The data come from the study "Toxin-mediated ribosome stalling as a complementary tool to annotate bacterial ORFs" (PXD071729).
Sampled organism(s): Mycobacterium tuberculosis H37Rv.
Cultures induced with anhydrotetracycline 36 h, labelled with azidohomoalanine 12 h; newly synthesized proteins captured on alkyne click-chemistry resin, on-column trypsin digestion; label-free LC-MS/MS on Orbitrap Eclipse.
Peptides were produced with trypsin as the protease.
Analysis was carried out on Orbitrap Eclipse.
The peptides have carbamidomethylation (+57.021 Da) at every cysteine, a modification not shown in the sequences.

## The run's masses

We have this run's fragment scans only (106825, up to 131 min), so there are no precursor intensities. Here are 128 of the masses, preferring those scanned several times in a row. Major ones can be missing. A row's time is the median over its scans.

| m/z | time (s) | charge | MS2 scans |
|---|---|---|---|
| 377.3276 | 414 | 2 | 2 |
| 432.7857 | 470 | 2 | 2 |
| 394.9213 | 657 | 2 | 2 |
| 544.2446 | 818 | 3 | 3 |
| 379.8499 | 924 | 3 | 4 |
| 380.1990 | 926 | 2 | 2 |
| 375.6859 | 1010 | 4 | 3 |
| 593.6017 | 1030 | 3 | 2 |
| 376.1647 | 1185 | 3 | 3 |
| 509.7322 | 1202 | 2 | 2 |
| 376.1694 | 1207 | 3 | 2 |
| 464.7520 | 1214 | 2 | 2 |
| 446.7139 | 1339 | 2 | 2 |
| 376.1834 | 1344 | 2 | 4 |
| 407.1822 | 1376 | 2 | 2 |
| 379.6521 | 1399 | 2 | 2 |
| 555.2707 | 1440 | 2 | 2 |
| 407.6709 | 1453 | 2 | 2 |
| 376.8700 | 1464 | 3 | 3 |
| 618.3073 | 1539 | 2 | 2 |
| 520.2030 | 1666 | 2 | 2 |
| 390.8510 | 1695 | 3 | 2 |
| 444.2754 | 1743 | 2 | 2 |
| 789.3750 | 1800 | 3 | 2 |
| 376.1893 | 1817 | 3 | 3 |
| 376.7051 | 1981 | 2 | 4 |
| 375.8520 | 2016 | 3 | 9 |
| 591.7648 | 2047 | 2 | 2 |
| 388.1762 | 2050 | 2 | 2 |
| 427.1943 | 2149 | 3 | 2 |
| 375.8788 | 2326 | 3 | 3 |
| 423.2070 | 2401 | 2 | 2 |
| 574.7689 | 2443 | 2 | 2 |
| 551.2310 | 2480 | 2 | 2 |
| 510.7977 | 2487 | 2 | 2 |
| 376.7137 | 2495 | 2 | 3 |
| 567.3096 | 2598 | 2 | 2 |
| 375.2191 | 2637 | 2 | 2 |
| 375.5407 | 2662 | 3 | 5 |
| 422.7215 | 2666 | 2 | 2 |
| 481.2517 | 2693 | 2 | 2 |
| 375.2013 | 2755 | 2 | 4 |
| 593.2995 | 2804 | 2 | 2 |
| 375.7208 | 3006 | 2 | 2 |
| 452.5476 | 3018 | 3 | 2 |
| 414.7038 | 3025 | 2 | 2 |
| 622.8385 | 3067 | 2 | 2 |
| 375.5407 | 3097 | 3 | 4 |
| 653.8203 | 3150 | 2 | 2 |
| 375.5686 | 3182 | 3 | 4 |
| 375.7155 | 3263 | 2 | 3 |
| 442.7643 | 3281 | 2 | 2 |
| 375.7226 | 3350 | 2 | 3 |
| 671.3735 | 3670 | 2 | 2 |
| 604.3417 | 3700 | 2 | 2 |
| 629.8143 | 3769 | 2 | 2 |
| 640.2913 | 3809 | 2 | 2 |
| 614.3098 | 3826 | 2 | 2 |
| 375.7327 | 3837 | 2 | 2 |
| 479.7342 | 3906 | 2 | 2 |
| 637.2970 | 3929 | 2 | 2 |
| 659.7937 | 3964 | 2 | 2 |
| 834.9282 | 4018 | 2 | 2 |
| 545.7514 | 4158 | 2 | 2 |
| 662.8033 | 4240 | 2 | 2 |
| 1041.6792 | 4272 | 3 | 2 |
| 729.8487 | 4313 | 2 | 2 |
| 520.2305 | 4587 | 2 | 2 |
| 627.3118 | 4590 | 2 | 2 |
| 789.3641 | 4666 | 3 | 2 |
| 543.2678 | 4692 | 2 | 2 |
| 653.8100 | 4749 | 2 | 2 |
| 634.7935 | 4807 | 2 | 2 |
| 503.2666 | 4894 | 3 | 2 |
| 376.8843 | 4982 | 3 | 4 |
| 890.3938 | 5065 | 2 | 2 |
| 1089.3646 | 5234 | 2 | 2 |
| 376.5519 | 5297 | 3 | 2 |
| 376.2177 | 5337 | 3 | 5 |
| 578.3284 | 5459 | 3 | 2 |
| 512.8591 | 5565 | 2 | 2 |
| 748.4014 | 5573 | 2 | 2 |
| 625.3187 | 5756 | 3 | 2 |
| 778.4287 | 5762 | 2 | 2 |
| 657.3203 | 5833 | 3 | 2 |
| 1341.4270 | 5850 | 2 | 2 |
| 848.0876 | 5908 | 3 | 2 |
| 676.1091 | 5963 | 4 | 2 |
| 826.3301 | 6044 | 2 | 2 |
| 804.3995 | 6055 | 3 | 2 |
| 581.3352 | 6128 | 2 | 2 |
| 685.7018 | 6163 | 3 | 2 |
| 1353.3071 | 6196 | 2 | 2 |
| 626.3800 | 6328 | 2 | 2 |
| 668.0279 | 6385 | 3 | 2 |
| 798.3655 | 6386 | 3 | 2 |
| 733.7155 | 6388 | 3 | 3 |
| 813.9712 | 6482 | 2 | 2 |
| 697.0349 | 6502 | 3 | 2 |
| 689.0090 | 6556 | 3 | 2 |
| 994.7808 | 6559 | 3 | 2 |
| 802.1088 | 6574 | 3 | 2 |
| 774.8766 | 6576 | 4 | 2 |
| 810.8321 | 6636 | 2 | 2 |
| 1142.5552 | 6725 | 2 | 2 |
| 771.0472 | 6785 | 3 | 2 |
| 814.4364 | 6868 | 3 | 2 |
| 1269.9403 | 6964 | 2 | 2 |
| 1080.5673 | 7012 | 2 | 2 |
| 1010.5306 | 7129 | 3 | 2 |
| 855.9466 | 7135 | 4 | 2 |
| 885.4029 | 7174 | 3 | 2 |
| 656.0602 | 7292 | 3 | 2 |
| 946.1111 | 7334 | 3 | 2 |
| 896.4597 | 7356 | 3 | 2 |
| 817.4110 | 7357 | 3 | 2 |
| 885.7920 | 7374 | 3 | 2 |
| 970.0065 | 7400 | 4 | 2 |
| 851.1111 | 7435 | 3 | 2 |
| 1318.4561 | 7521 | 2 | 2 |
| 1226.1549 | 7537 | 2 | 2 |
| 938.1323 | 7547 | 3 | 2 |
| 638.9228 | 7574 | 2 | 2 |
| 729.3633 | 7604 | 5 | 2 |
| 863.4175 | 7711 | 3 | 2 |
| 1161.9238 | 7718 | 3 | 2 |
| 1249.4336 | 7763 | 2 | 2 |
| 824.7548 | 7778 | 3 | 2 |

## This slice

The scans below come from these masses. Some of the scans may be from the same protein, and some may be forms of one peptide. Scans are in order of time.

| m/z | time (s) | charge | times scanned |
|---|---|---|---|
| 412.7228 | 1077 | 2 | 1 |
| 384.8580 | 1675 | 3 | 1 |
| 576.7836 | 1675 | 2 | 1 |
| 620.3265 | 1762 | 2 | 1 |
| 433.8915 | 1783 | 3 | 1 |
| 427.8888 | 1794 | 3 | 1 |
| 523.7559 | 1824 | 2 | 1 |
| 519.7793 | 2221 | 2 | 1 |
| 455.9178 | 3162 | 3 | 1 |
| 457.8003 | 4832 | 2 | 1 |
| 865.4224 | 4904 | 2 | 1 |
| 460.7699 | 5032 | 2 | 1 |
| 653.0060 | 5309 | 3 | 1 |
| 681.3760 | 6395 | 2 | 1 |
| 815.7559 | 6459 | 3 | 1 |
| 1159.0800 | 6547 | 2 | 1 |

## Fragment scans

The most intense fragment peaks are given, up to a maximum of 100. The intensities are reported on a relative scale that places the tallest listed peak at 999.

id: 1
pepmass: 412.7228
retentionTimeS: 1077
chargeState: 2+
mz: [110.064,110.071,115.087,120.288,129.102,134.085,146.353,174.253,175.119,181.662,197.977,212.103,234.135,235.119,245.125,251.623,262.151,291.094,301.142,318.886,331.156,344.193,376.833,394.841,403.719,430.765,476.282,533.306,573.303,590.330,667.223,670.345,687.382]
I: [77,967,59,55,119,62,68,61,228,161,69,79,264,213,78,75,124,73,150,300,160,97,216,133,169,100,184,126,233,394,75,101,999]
Candidate: HPNTLSR
Confidence: 0.98
From: Putative fatty-acid--CoA ligase FadD21 (fadD21, P9WQ49)
Fragment matches: 687.382 = y6 | 110.071 = imm(H) | 590.330 = y5 | 573.303 = y5-NH3 | 175.119 = y1 | 235.119 = b2 | 476.282 = y4 | 403.719 = precursor-H2O 2+ | 262.151 = y2 | 344.193 = y6 2+ | 212.103 = internal PN | 245.125 = y2-NH3

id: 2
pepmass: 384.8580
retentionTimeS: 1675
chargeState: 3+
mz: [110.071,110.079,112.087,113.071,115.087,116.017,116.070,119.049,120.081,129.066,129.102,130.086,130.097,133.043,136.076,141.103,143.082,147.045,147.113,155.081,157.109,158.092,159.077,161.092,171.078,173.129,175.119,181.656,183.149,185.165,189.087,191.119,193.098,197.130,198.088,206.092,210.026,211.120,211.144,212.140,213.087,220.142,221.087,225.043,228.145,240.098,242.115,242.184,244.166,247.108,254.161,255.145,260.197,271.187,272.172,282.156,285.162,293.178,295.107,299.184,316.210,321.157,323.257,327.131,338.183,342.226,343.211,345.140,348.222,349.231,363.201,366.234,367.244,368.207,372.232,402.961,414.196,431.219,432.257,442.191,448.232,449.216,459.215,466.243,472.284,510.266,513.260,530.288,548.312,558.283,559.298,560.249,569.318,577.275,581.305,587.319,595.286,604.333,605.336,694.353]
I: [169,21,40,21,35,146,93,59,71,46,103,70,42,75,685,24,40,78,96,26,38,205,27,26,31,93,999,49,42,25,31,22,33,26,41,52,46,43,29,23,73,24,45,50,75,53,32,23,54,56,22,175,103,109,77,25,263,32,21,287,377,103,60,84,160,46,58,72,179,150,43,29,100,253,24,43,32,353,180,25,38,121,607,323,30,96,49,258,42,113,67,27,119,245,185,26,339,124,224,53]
Candidate: RAACVEQYR
Confidence: 0.99
From: Putative fatty-acid--CoA ligase FadD21 (fadD21, P9WQ49)
Fragment matches: 175.119 = y1 | 136.076 = imm(Y) | 459.215 = b4 | 431.219 = a4 | 595.286 = y4 | 466.243 = y3 | 299.184 = b3 | 530.288 = a5 | 577.275 = y4-H2O | 158.092 = y1-NH3 | 338.183 = y2 | 449.216 = y3-NH3 | 558.283 = b5 | 271.187 = a3 | 321.157 = y2-NH3 | 228.145 = b2 | 133.043 = imm(C(cam)) | 694.353 = y5 | 211.120 = b2-NH3 | 112.087 = imm(R-NH3) | 143.082 = internal AA | 448.232 = y3-H2O | 157.109 = y1-H2O | 115.087 = internal AA-CO | 282.156 = b3-NH3 | 442.191 = b4-NH3

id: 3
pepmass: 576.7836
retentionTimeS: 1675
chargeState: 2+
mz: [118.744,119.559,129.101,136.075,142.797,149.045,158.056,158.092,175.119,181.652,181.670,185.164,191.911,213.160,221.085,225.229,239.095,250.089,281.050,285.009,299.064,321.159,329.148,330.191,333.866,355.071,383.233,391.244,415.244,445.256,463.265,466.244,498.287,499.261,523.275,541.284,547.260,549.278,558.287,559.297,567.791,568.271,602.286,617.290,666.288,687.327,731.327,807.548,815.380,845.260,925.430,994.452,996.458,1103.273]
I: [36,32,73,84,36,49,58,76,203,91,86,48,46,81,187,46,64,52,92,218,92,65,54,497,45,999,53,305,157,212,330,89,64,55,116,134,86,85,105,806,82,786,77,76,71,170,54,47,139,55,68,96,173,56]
Same neutral mass as scan 2, in a different charge state and at about the same time. Recurring here: that scan's b5, y1 and y3.
Candidate: RAACVEQYR
Confidence: 0.99
From: Putative fatty-acid--CoA ligase FadD21 (fadD21, P9WQ49)
Fragment matches: 568.271 = precursor-NH3 2+ | 175.119 = y1 | 996.458 = y8 | 687.327 = b6 | 815.380 = b7 | 558.287 = b5 | 466.244 = y3 | 136.075 = imm(Y) | 158.092 = y1-NH3 | 925.430 = y7 | 321.159 = y2-NH3

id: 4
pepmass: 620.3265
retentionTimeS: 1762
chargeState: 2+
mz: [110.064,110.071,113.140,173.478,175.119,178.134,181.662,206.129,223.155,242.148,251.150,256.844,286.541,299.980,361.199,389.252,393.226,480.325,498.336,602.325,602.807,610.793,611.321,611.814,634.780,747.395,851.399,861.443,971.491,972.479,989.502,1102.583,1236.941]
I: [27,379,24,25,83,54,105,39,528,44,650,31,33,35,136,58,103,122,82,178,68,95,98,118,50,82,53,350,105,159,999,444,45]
Candidate: HLQNTQETLR
Confidence: 0.99
From: Conserved protein (Rv2405, P71738)
Fragment matches: 989.502 = y8 | 251.150 = b2 | 223.155 = a2 | 1102.583 = y9 | 110.071 = imm(H) | 861.443 = y7 | 972.479 = y8-NH3 | 361.199 = b3-H2O | 611.814 = precursor-NH3 2+ | 971.491 = y8-H2O | 611.321 = precursor-H2O 2+ | 175.119 = y1 | 747.395 = y6 | 389.252 = y3 | 851.399 = b7 | 242.148 = internal LQ

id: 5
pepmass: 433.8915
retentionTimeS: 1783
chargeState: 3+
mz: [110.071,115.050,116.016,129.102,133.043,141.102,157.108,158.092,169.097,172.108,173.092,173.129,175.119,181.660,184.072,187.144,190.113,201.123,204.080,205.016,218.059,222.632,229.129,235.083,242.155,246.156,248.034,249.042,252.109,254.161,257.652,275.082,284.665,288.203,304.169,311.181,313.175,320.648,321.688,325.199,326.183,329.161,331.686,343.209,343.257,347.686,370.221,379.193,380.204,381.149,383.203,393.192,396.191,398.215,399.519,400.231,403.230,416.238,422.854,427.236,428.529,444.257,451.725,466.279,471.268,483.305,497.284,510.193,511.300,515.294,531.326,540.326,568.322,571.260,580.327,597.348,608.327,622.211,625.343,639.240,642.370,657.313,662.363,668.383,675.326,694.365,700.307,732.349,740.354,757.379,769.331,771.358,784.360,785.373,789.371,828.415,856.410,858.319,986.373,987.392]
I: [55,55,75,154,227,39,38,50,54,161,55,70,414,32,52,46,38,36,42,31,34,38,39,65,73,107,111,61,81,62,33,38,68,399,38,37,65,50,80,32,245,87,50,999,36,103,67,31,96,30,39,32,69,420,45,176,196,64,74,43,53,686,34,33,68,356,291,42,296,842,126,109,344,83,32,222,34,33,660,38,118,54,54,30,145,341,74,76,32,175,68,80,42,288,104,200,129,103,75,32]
Candidate: RPGSIGGCATPAR
Confidence: 0.99
From: Large ribosomal subunit protein uL3 (rplC, P9WH87)
Fragment matches: 343.209 = y3 | 515.294 = y5 | 444.257 = y4 | 625.343 = b7 | 398.215 = b4 | 175.119 = y1 | 483.305 = a5 | 568.322 = b6 | 511.300 = b5 | 497.284 = y5-H2O | 785.373 = b8 | 326.183 = y3-NH3 | 133.043 = imm(C(cam)) | 597.348 = a7 | 828.415 = a9 | 757.379 = a8 | 172.108 = y3 2+ | 675.326 = y6 | 856.410 = b9 | 540.326 = a6 | 246.156 = y2 | 789.371 = y8 | 380.204 = b4-H2O | 329.161 = y6-H2O 2+ | 771.358 = y8-H2O | 732.349 = y7 | 173.129 = internal SI-CO | 284.665 = b6 2+ | 370.221 = a4 | 313.175 = b7 2+ | 254.161 = b2 | 173.092 = internal AT | 115.050 = internal GG | 657.313 = y6-H2O | 169.097 = internal PA | 158.092 = y1-NH3 | 427.236 = y4-NH3 | 141.102 = internal PA-CO | 229.129 = y2-NH3 | 157.108 = y1-H2O | 275.082 = internal GGC | 304.169 = b7-H2O 2+ | 222.632 = y4 2+ | 311.181 = b3 | 201.123 = internal SI | 218.059 = internal GC | 325.199 = y3-H2O | 393.192 = b8 2+
Further peaks fit a co-eluting peptide: NHEEEMKDLR [z=3] - 252.109 = b2 | 288.203 = y2 | 403.230 = y3 | 510.193 = b4 | 531.326 = y4 | 639.240 = b5 | 662.363 = y5

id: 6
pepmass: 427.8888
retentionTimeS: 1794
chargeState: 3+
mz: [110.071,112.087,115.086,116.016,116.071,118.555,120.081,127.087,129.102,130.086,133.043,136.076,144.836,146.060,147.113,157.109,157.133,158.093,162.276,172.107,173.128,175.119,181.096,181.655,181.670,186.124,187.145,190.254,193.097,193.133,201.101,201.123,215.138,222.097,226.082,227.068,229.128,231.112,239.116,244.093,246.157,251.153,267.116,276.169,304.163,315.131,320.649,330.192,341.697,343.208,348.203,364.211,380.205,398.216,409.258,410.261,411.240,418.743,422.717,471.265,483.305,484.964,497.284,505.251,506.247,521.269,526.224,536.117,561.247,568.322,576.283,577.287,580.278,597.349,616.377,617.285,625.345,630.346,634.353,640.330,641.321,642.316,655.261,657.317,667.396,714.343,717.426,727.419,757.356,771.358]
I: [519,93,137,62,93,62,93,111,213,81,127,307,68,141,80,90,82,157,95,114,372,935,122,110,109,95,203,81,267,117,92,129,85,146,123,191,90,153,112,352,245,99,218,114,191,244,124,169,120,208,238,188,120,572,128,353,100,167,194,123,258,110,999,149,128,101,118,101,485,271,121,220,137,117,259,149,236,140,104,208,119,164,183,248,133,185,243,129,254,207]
Relative to scan 5, this peptide measures about 18.01 Da lighter. The peaks in common include that scan's b4, b6, b7, y1, y2, y3 and y3 2+. Moved by the same mass: scan 5's y5 to 497.284, y6 to 657.317, y7 to 714.343, y8 to 771.358.
Candidate: RPGSIGGCAT[Dehydrated]PAR
Confidence: 0.90
From: Large ribosomal subunit protein uL3 (rplC, P9WH87)
Fragment matches: 497.284 = y5 | 175.119 = y1 | 398.216 = b4 | 568.322 = b6 | 657.317 = y6 | 246.157 = y2 | 625.345 = b7 | 343.208 = y3 | 771.358 = y8 | 714.343 = y7 | 158.093 = y1-NH3 | 133.043 = imm(C(cam)) | 320.649 = y6-NH3 2+ | 380.205 = b4-H2O | 597.349 = a7 | 172.107 = y3 2+ | 112.087 = imm(R-NH3) | 157.109 = y1-H2O | 229.128 = y2-NH3

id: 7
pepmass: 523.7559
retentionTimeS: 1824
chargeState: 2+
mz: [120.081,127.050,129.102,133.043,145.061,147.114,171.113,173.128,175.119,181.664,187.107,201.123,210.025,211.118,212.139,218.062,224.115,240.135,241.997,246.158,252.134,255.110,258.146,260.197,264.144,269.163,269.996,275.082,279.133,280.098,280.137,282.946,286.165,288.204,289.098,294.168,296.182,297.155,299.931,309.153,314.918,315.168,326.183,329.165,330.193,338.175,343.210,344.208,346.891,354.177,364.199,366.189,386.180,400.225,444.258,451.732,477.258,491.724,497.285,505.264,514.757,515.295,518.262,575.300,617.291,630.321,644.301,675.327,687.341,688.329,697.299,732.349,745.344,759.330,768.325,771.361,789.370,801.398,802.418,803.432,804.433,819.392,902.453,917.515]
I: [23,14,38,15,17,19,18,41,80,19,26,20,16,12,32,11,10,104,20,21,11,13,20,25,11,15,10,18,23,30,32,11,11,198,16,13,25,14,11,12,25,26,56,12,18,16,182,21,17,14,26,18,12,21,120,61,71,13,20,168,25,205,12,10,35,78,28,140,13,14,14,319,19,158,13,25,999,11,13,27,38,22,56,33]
Relative to scan 5, the neutral mass is about 253.16 Da lighter. The peaks in common include that scan's y1, y2, y3, y4, y5, y6, y7 and y8. Moved by the same mass: that scan's b4 to 145.061 (b2 here), b5 to 258.146 (b3 here), b6 to 315.168 (b4 here).
Candidate: GSIGGCATPAR
Confidence: 0.99
From: Large ribosomal subunit protein uL3 (rplC, P9WH87)
Fragment matches: 789.370 = y8 | 732.349 = y7 | 515.295 = y5 | 343.210 = y3 | 675.327 = y6 | 444.258 = y4 | 240.135 = b3-H2O | 175.119 = y1 | 451.732 = y9 2+ | 326.183 = y3-NH3 | 902.453 = y9 | 173.128 = internal SI-CO | 315.168 = b4 | 771.361 = y8-H2O | 514.757 = precursor-H2O 2+ | 246.158 = y2 | 258.146 = b3 | 497.285 = y5-H2O | 201.123 = internal SI | 171.113 = internal IG | 275.082 = internal GGC | 145.061 = b2 | 289.098 = internal GCA | 133.043 = imm(C(cam)) | 354.177 = b5-H2O | 127.050 = b2-H2O | 297.155 = b4-H2O | 329.165 = y6-H2O 2+ | 386.180 = y8-H2O 2+ | 218.062 = internal GC

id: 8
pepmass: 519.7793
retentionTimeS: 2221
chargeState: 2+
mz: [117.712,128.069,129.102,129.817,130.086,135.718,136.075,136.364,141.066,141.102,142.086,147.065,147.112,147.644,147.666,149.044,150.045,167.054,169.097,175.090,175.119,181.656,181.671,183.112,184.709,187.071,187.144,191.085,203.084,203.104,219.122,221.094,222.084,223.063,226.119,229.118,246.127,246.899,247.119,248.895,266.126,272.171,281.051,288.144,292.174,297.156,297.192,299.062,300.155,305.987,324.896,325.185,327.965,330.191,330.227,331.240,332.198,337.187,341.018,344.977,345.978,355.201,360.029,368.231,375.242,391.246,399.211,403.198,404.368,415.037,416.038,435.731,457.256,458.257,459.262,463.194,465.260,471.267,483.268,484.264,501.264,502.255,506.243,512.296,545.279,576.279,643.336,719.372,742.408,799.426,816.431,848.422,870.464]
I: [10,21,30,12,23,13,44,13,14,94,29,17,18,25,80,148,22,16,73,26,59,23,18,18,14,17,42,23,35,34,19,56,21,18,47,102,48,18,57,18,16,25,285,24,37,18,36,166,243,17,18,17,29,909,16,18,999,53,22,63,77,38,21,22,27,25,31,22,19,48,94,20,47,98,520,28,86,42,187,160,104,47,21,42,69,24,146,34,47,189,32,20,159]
Candidate: APAGVMISHR
Confidence: 0.90
From: Putative fatty-acid--CoA ligase FadD21 (fadD21, P9WQ49)
Fragment matches: 799.426 = y7 | 484.264 = y9 2+ | 870.464 = y8 | 643.336 = y5 | 141.102 = a2 | 169.097 = b2 | 175.119 = y1 | 742.408 = y6 | 512.296 = y4 | 399.211 = y3 | 435.731 = y8 2+ | 297.156 = b4

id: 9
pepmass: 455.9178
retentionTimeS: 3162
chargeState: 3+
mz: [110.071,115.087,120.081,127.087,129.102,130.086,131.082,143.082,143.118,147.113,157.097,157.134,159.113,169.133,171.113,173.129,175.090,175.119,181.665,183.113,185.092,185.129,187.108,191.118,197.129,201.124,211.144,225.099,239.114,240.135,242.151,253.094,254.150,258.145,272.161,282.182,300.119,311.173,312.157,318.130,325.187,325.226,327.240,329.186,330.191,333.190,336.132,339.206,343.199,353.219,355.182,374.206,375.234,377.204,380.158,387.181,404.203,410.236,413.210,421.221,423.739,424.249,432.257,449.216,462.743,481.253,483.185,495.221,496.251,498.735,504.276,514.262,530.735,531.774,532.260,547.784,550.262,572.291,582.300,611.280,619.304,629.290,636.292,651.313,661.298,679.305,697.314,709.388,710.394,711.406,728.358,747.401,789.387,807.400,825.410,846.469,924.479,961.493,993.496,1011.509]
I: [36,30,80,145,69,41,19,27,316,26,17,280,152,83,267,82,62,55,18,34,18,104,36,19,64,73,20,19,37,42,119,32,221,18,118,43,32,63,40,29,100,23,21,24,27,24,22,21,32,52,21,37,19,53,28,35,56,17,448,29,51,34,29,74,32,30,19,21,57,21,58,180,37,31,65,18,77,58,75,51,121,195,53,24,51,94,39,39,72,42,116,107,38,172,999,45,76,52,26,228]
Candidate: VAAISVPVDHTEK
Confidence: 0.99
From: Putative fatty-acid--CoA ligase FadD21 (fadD21, P9WQ49)
Fragment matches: 825.410 = y7 | 413.210 = y7 2+ | 143.118 = a2 | 157.134 = internal AI-CO | 171.113 = b2 | 1011.509 = y9 | 254.150 = internal AIS-H2O | 629.290 = y5 | 514.262 = y4 | 807.400 = y7-H2O | 159.113 = internal SV-CO | 242.151 = b3 | 272.161 = internal AIS | 728.358 = y6 | 185.129 = internal AI | 679.305 = internal PVDHTE | 169.133 = internal VP-CO | 173.129 = internal IS-CO | 550.262 = internal PVDHT | 924.479 = y8 | 449.216 = internal PVDH | 201.124 = internal IS | 129.102 = y1-H2O | 197.129 = internal VP | 496.251 = y4-H2O | 404.203 = y7-H2O 2+ | 377.204 = y3 | 611.280 = y5-H2O | 130.086 = y1-NH3 | 312.157 = internal PVD | 239.114 = internal HT | 187.108 = internal SV | 110.071 = imm(H) | 183.113 = internal IS-H2O | 462.743 = y8 2+ | 343.199 = internal AAIS | 253.094 = internal DH | 115.087 = internal AA-CO | 143.082 = internal AA | 147.113 = y1 | 993.496 = y9-H2O | 483.185 = internal DHTE | 225.099 = internal DH-CO | 258.145 = y2-H2O
Further peaks fit a co-eluting peptide: AMTTDVKDELSR [z=3] - 175.119 = y1 | 375.234 = y3 | 504.276 = y4 | 619.304 = y5 | 747.401 = y6 | 846.469 = y7 | 961.493 = y8

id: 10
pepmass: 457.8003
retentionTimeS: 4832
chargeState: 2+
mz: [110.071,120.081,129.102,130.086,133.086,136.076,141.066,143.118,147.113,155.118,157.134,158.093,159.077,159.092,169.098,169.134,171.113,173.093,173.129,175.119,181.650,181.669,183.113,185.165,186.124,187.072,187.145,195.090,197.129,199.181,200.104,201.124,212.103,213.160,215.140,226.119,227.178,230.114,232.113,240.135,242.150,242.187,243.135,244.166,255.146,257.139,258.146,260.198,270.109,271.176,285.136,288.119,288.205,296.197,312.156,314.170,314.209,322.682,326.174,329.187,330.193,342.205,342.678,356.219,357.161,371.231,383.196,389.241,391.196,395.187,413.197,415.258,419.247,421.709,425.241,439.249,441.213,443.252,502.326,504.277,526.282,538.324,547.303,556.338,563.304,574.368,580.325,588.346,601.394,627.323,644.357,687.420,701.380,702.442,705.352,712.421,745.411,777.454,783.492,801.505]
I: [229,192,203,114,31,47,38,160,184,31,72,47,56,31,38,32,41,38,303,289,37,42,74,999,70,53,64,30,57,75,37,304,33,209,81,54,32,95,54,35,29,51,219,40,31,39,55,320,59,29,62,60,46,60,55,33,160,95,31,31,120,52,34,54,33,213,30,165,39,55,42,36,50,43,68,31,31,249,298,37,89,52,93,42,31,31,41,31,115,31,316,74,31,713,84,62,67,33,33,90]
Candidate: LVTVIELK
Confidence: 0.99
From: Putative fatty-acid--CoA ligase FadD21 (fadD21, P9WQ49)
Fragment matches: 185.165 = a2 | 702.442 = y6 | 260.198 = y2 | 502.326 = y4 | 443.252 = internal TVIE | 371.231 = y3-H2O | 213.160 = b2 | 129.102 = y1-H2O | 147.113 = y1 | 389.241 = y3 | 314.209 = b3 | 601.394 = y5 | 130.086 = y1-NH3 | 801.505 = y7 | 296.197 = b3-H2O | 356.219 = internal IEL | 342.205 = internal VIE | 242.187 = y2-H2O | 783.492 = y7-H2O
Further peaks fit a co-eluting peptide: ADTIQVTPQMLR [z=3] - 175.119 = y1 | 187.072 = b2 | 288.119 = b3 | 288.205 = y2 | 419.247 = y3 | 547.303 = y4 | 644.357 = y5

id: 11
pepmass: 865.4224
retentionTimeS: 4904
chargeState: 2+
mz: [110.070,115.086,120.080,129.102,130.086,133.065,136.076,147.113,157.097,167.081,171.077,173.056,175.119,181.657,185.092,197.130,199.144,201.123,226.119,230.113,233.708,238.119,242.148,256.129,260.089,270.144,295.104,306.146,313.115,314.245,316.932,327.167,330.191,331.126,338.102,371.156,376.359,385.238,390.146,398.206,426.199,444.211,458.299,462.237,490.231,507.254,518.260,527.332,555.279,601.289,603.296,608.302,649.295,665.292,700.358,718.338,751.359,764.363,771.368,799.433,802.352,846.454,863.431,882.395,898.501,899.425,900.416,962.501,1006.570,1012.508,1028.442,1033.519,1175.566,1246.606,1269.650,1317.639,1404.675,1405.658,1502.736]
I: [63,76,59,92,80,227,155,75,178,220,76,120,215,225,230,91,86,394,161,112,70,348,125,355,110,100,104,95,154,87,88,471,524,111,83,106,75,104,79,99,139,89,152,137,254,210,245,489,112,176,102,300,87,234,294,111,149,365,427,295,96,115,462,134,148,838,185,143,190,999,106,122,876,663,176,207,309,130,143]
Candidate: DLPSAAYLQYTSGSTR
Confidence: 0.99
From: Putative fatty-acid--CoA ligase FadD21 (fadD21, P9WQ49)
Fragment matches: 1012.508 = y9 | 1175.566 = y10 | 899.425 = y8 | 1246.606 = y11 | 327.167 = internal PSAA | 771.368 = y7 | 201.123 = a2 | 256.129 = internal PSA | 238.119 = internal PSA-H2O | 1404.675 = y13 | 608.302 = y6 | 490.231 = y5-NH3 | 175.119 = y1 | 507.254 = y5 | 1317.639 = y12 | 136.076 = imm(Y) | 751.359 = y14 2+ | 882.395 = y8-NH3 | 555.279 = b6 | 230.113 = internal SAA | 718.338 = b7 | 306.146 = internal AAY
Further peaks fit a co-eluting peptide: GDGTITAGSASQISDGAAAVVVM[Oxidation]NQEK [z=3] - 147.113 = y1 | 173.056 = b2 | 331.126 = b4 | 444.211 = b5 | 518.260 = y4 | 665.292 = y5 | 764.363 = y6 | 863.431 = y7 | 962.501 = y8

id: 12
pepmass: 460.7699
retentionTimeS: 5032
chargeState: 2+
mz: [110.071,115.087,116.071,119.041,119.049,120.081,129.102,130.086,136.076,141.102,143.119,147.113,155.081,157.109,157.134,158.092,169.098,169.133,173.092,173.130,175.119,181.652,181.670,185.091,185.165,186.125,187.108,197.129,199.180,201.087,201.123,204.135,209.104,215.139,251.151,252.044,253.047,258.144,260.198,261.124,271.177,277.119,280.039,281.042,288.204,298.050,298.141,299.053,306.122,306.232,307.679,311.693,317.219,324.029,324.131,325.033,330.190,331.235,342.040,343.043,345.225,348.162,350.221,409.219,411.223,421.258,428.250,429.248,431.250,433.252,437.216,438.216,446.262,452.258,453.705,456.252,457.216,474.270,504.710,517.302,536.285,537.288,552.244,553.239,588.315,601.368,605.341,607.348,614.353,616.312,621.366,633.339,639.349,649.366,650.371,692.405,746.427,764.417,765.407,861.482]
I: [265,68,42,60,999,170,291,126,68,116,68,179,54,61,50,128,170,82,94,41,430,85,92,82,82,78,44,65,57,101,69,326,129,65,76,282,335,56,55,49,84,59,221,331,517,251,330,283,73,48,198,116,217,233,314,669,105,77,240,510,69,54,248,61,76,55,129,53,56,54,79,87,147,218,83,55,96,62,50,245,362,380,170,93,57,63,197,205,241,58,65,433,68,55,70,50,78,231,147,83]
Candidate: RYLAELR
Confidence: 0.98
From: Large ribosomal subunit protein uL3 (rplC, P9WH87)
Fragment matches: 288.204 = y2 | 633.339 = b5 | 175.119 = y1 | 764.417 = y6 | 452.258 = precursor-NH3 2+ | 605.341 = a5 | 158.092 = y1-NH3 | 271.177 = y2-NH3 | 746.427 = b6 | 136.076 = imm(Y) | 601.368 = y5 | 157.109 = y1-H2O | 616.312 = b5-NH3 | 433.252 = b3
Further peaks fit a co-eluting peptide: VIHADIDPAEIGK [z=3] - 147.113 = y1 | 204.135 = y2 | 317.219 = y3 | 350.221 = b3 | 421.258 = b4 | 446.262 = y4 | 517.302 = y5 | 536.285 = b5 | 614.353 = y6 | 649.366 = b6

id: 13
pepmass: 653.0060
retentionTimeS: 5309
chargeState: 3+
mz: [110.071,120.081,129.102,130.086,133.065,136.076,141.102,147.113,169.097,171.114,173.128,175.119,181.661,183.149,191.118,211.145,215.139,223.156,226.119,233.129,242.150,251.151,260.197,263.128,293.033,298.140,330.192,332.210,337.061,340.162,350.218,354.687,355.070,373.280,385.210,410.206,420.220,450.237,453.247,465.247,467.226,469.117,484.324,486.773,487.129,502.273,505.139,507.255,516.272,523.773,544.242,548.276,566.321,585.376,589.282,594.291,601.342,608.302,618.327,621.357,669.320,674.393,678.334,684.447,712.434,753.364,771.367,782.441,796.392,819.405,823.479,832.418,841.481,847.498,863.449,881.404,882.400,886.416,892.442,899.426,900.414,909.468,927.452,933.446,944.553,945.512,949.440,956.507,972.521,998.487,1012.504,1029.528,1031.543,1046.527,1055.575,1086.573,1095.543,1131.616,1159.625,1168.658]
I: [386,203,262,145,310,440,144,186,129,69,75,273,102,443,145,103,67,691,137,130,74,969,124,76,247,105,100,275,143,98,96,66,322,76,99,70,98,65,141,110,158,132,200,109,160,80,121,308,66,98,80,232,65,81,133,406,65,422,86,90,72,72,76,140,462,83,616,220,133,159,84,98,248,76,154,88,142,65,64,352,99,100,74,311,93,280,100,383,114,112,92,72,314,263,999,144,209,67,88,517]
Relative to scan 11, this peptide measures about 227.17 Da heavier. The peaks in common include scan 11's y1, y5, y6, y7, y8 and y9. Moved by the same mass: that scan's b6 to 782.441 (b8 here), b7 to 945.512 (b9 here).
Candidate: VKDLPSAAYLQYTSGSTR
Confidence: 0.90
From: Putative fatty-acid--CoA ligase FadD21 (fadD21, P9WQ49)
Fragment matches: 771.367 = y7 | 1168.658 = b11-H2O | 136.076 = imm(Y) | 608.302 = y6 | 899.426 = y8 | 507.255 = y5 | 945.512 = b9 | 175.119 = y1 | 782.441 = b8 | 882.400 = y8-NH3 | 211.145 = b2-NH3 | 832.418 = b16-H2O 2+ | 420.220 = y4 | 1012.504 = y9 | 881.404 = y8-H2O | 753.364 = y7-H2O
Further peaks fit a co-eluting peptide: HLVDEPQNLIK [z=2] - 147.113 = y1 | 251.151 = b2 | 260.197 = y2 | 350.218 = b3 | 373.280 = y3 | 465.247 = b4 | 594.291 = b5 | 712.434 = y6 | 819.405 = b7 | 841.481 = y7 | 933.446 = b8 | 956.507 = y8 | 1046.527 = b9 | 1055.575 = y9

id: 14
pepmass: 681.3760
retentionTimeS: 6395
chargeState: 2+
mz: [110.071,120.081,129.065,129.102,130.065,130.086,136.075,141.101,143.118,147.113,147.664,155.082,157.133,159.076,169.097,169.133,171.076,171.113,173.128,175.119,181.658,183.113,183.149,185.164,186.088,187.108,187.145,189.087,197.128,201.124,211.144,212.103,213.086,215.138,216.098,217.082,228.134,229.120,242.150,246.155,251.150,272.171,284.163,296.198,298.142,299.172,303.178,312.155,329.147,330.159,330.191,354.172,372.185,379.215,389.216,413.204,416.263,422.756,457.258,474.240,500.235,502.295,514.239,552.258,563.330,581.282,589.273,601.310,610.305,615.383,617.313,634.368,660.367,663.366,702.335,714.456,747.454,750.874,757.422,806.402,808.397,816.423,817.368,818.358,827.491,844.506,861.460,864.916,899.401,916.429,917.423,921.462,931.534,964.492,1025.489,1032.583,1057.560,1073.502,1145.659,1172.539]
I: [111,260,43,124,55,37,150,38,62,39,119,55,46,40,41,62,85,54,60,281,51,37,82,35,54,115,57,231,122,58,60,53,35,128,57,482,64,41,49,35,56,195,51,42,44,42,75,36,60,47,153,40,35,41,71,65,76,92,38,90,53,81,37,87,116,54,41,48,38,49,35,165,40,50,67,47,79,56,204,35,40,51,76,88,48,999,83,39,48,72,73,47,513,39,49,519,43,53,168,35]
Candidate: SELTSPLAFLQR
Confidence: 0.99
From: Putative fatty-acid--CoA ligase FadD21 (fadD21, P9WQ49)
Fragment matches: 844.506 = y7 | 1032.583 = y9 | 931.534 = y8 | 217.082 = b2 | 175.119 = y1 | 120.081 = imm(F) | 189.087 = a2 | 1145.659 = y10 | 634.368 = y5 | 215.138 = internal LT | 197.128 = internal LT-H2O | 563.330 = y4 | 422.756 = y7 2+ | 183.149 = internal PL-CO | 747.454 = y6 | 416.263 = y3 | 303.178 = y2 | 389.216 = internal FLQ | 413.204 = b4-H2O | 211.144 = internal PL | 187.145 = internal LT-CO | 500.235 = b5-H2O | 242.150 = internal LQ | 312.155 = b3-H2O

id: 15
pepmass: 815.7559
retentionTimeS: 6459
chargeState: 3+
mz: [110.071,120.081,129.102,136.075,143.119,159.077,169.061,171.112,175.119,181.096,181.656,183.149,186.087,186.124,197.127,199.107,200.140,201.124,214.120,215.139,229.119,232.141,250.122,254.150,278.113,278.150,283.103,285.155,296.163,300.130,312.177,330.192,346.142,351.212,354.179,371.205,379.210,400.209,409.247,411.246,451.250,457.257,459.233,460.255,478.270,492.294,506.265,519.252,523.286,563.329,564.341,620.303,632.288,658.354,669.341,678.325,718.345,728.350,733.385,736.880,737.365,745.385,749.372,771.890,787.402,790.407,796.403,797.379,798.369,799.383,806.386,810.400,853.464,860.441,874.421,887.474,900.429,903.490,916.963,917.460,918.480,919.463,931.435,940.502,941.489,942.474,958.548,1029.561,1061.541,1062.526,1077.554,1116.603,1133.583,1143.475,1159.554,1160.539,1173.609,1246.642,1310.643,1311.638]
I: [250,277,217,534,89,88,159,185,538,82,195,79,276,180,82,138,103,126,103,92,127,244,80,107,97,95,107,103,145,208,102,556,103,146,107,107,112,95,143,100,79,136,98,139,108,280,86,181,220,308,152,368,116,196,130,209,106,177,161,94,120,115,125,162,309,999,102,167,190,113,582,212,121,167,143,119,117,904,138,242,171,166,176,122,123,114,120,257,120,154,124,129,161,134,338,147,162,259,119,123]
Candidate: KTTDADIEGLDLGNVLGITSGAER
Confidence: 0.99
From: Putative fatty-acid--CoA ligase FadD21 (fadD21, P9WQ49)
Fragment matches: 790.407 = y8 | 903.490 = y9 | 175.119 = y1 | 620.303 = y6 | 1159.554 = b11 | 519.252 = y5 | 728.350 = b7-NH3 | 931.435 = b9 | 771.890 = b15 2+ | 1173.609 = y12 | 733.385 = y7 | 874.421 = b8 | 1116.603 = y11 | 1311.638 = b13-H2O | 632.288 = b6 | 745.385 = b7 | 285.155 = internal LGN
Further peaks fit a co-eluting peptide: LGAHLAPGTTVMHEGFVNYNAGTLGASMVEGR [z=4] - 171.112 = b2 | 232.141 = y2 | 379.210 = b4 | 460.255 = y4 | 492.294 = b5 | 563.329 = b6 | 678.325 = y6 | 806.386 = y8 | 919.463 = y9

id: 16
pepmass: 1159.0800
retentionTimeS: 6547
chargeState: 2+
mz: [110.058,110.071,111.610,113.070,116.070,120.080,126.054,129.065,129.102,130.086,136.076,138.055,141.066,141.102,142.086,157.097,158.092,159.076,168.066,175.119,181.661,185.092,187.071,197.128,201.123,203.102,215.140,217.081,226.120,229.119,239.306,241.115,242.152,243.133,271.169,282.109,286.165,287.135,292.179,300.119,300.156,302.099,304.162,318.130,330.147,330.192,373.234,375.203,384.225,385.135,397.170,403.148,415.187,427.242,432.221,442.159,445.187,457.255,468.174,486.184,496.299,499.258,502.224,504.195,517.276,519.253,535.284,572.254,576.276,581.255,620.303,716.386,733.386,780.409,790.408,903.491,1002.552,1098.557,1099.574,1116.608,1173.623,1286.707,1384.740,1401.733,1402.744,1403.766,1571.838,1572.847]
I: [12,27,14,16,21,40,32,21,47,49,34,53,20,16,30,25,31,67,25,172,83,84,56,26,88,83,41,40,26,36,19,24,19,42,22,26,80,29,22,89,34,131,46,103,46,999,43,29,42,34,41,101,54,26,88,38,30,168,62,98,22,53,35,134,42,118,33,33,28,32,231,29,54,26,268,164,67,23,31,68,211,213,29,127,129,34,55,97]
Against scan 15, the neutral mass is about 128.10 Da lighter. Shared peaks include that scan's y1, y5, y6, y7, y8, y9, y11 and y12. Moved by the same mass: scan 15's b6 to 504.195 (b5 here).
Candidate: TTDADIEGLDLGNVLGITSGAER
Confidence: 0.99
From: Putative fatty-acid--CoA ligase FadD21 (fadD21, P9WQ49)
Fragment matches: 790.408 = y8 | 620.303 = y6 | 1286.707 = y13 | 1173.623 = y12 | 175.119 = y1 | 903.491 = y9 | 504.195 = b5 | 302.099 = internal DAD | 1402.744 = y14 M+1 | 1401.733 = y14 | 519.253 = y5 | 318.130 = b3 | 403.148 = internal TDAD | 486.184 = b5-H2O | 1572.847 = y16 M+1 | 300.119 = b3-H2O | 201.123 = internal DI-CO | 432.221 = y4 | 185.092 = b2-H2O | 203.102 = b2 | 1116.608 = y11 | 159.076 = internal DA-CO | 1002.552 = y10 | 187.071 = internal DA | 1571.838 = y16 | 733.386 = y7 | 304.162 = y2 | 384.225 = internal LGNV | 243.133 = internal IE | 215.140 = internal IT | 217.081 = internal TD | 229.119 = internal DI | 502.224 = y5-NH3 | 300.156 = internal ADI | 1099.574 = y11-NH3 | 158.092 = y1-NH3 | 287.135 = y2-NH3 | 375.203 = y3 | 197.128 = internal IT-H2O | 129.065 = internal GA

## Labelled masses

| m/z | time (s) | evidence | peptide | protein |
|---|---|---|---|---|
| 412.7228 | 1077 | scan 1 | HPNTLSR | fadD21 |
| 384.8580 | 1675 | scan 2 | RAACVEQYR | fadD21 |
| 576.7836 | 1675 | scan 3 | RAACVEQYR | fadD21 |
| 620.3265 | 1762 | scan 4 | HLQNTQETLR | Conserved protein (P71738) |
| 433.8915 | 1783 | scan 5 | RPGSIGGCATPAR | rplC |
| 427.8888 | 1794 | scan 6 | RPGSIGGCAT[Dehydrated]PAR | rplC |
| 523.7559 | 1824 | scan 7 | GSIGGCATPAR | rplC |
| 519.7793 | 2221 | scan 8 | APAGVMISHR | fadD21 |
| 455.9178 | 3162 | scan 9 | VAAISVPVDHTEK | fadD21 |
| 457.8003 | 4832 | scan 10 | LVTVIELK | fadD21 |
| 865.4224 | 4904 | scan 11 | DLPSAAYLQYTSGSTR | fadD21 |
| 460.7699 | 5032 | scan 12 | RYLAELR | rplC |
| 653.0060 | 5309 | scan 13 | VKDLPSAAYLQYTSGSTR | fadD21 |
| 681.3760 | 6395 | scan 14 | SELTSPLAFLQR | fadD21 |
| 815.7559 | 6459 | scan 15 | KTTDADIEGLDLGNVLGITSGAER | fadD21 |
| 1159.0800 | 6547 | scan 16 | TTDADIEGLDLGNVLGITSGAER | fadD21 |

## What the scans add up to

- Scans 1, 2, 3, 8, 9, 10, 11, 13, 14, 15 and 16: 10 peptides of Putative fatty-acid--CoA ligase FadD21 (fadD21, P9WQ49). These scans cover residues 158-185, 238-249, 278-301, 303-309, 488-508 and 561-569 of its 578 residues.
- Scans 5, 6, 7 and 12: 3 peptides of Large ribosomal subunit protein uL3 (rplC, P9WH87). These scans cover residues 79-85 and 147-159 of its 217 residues.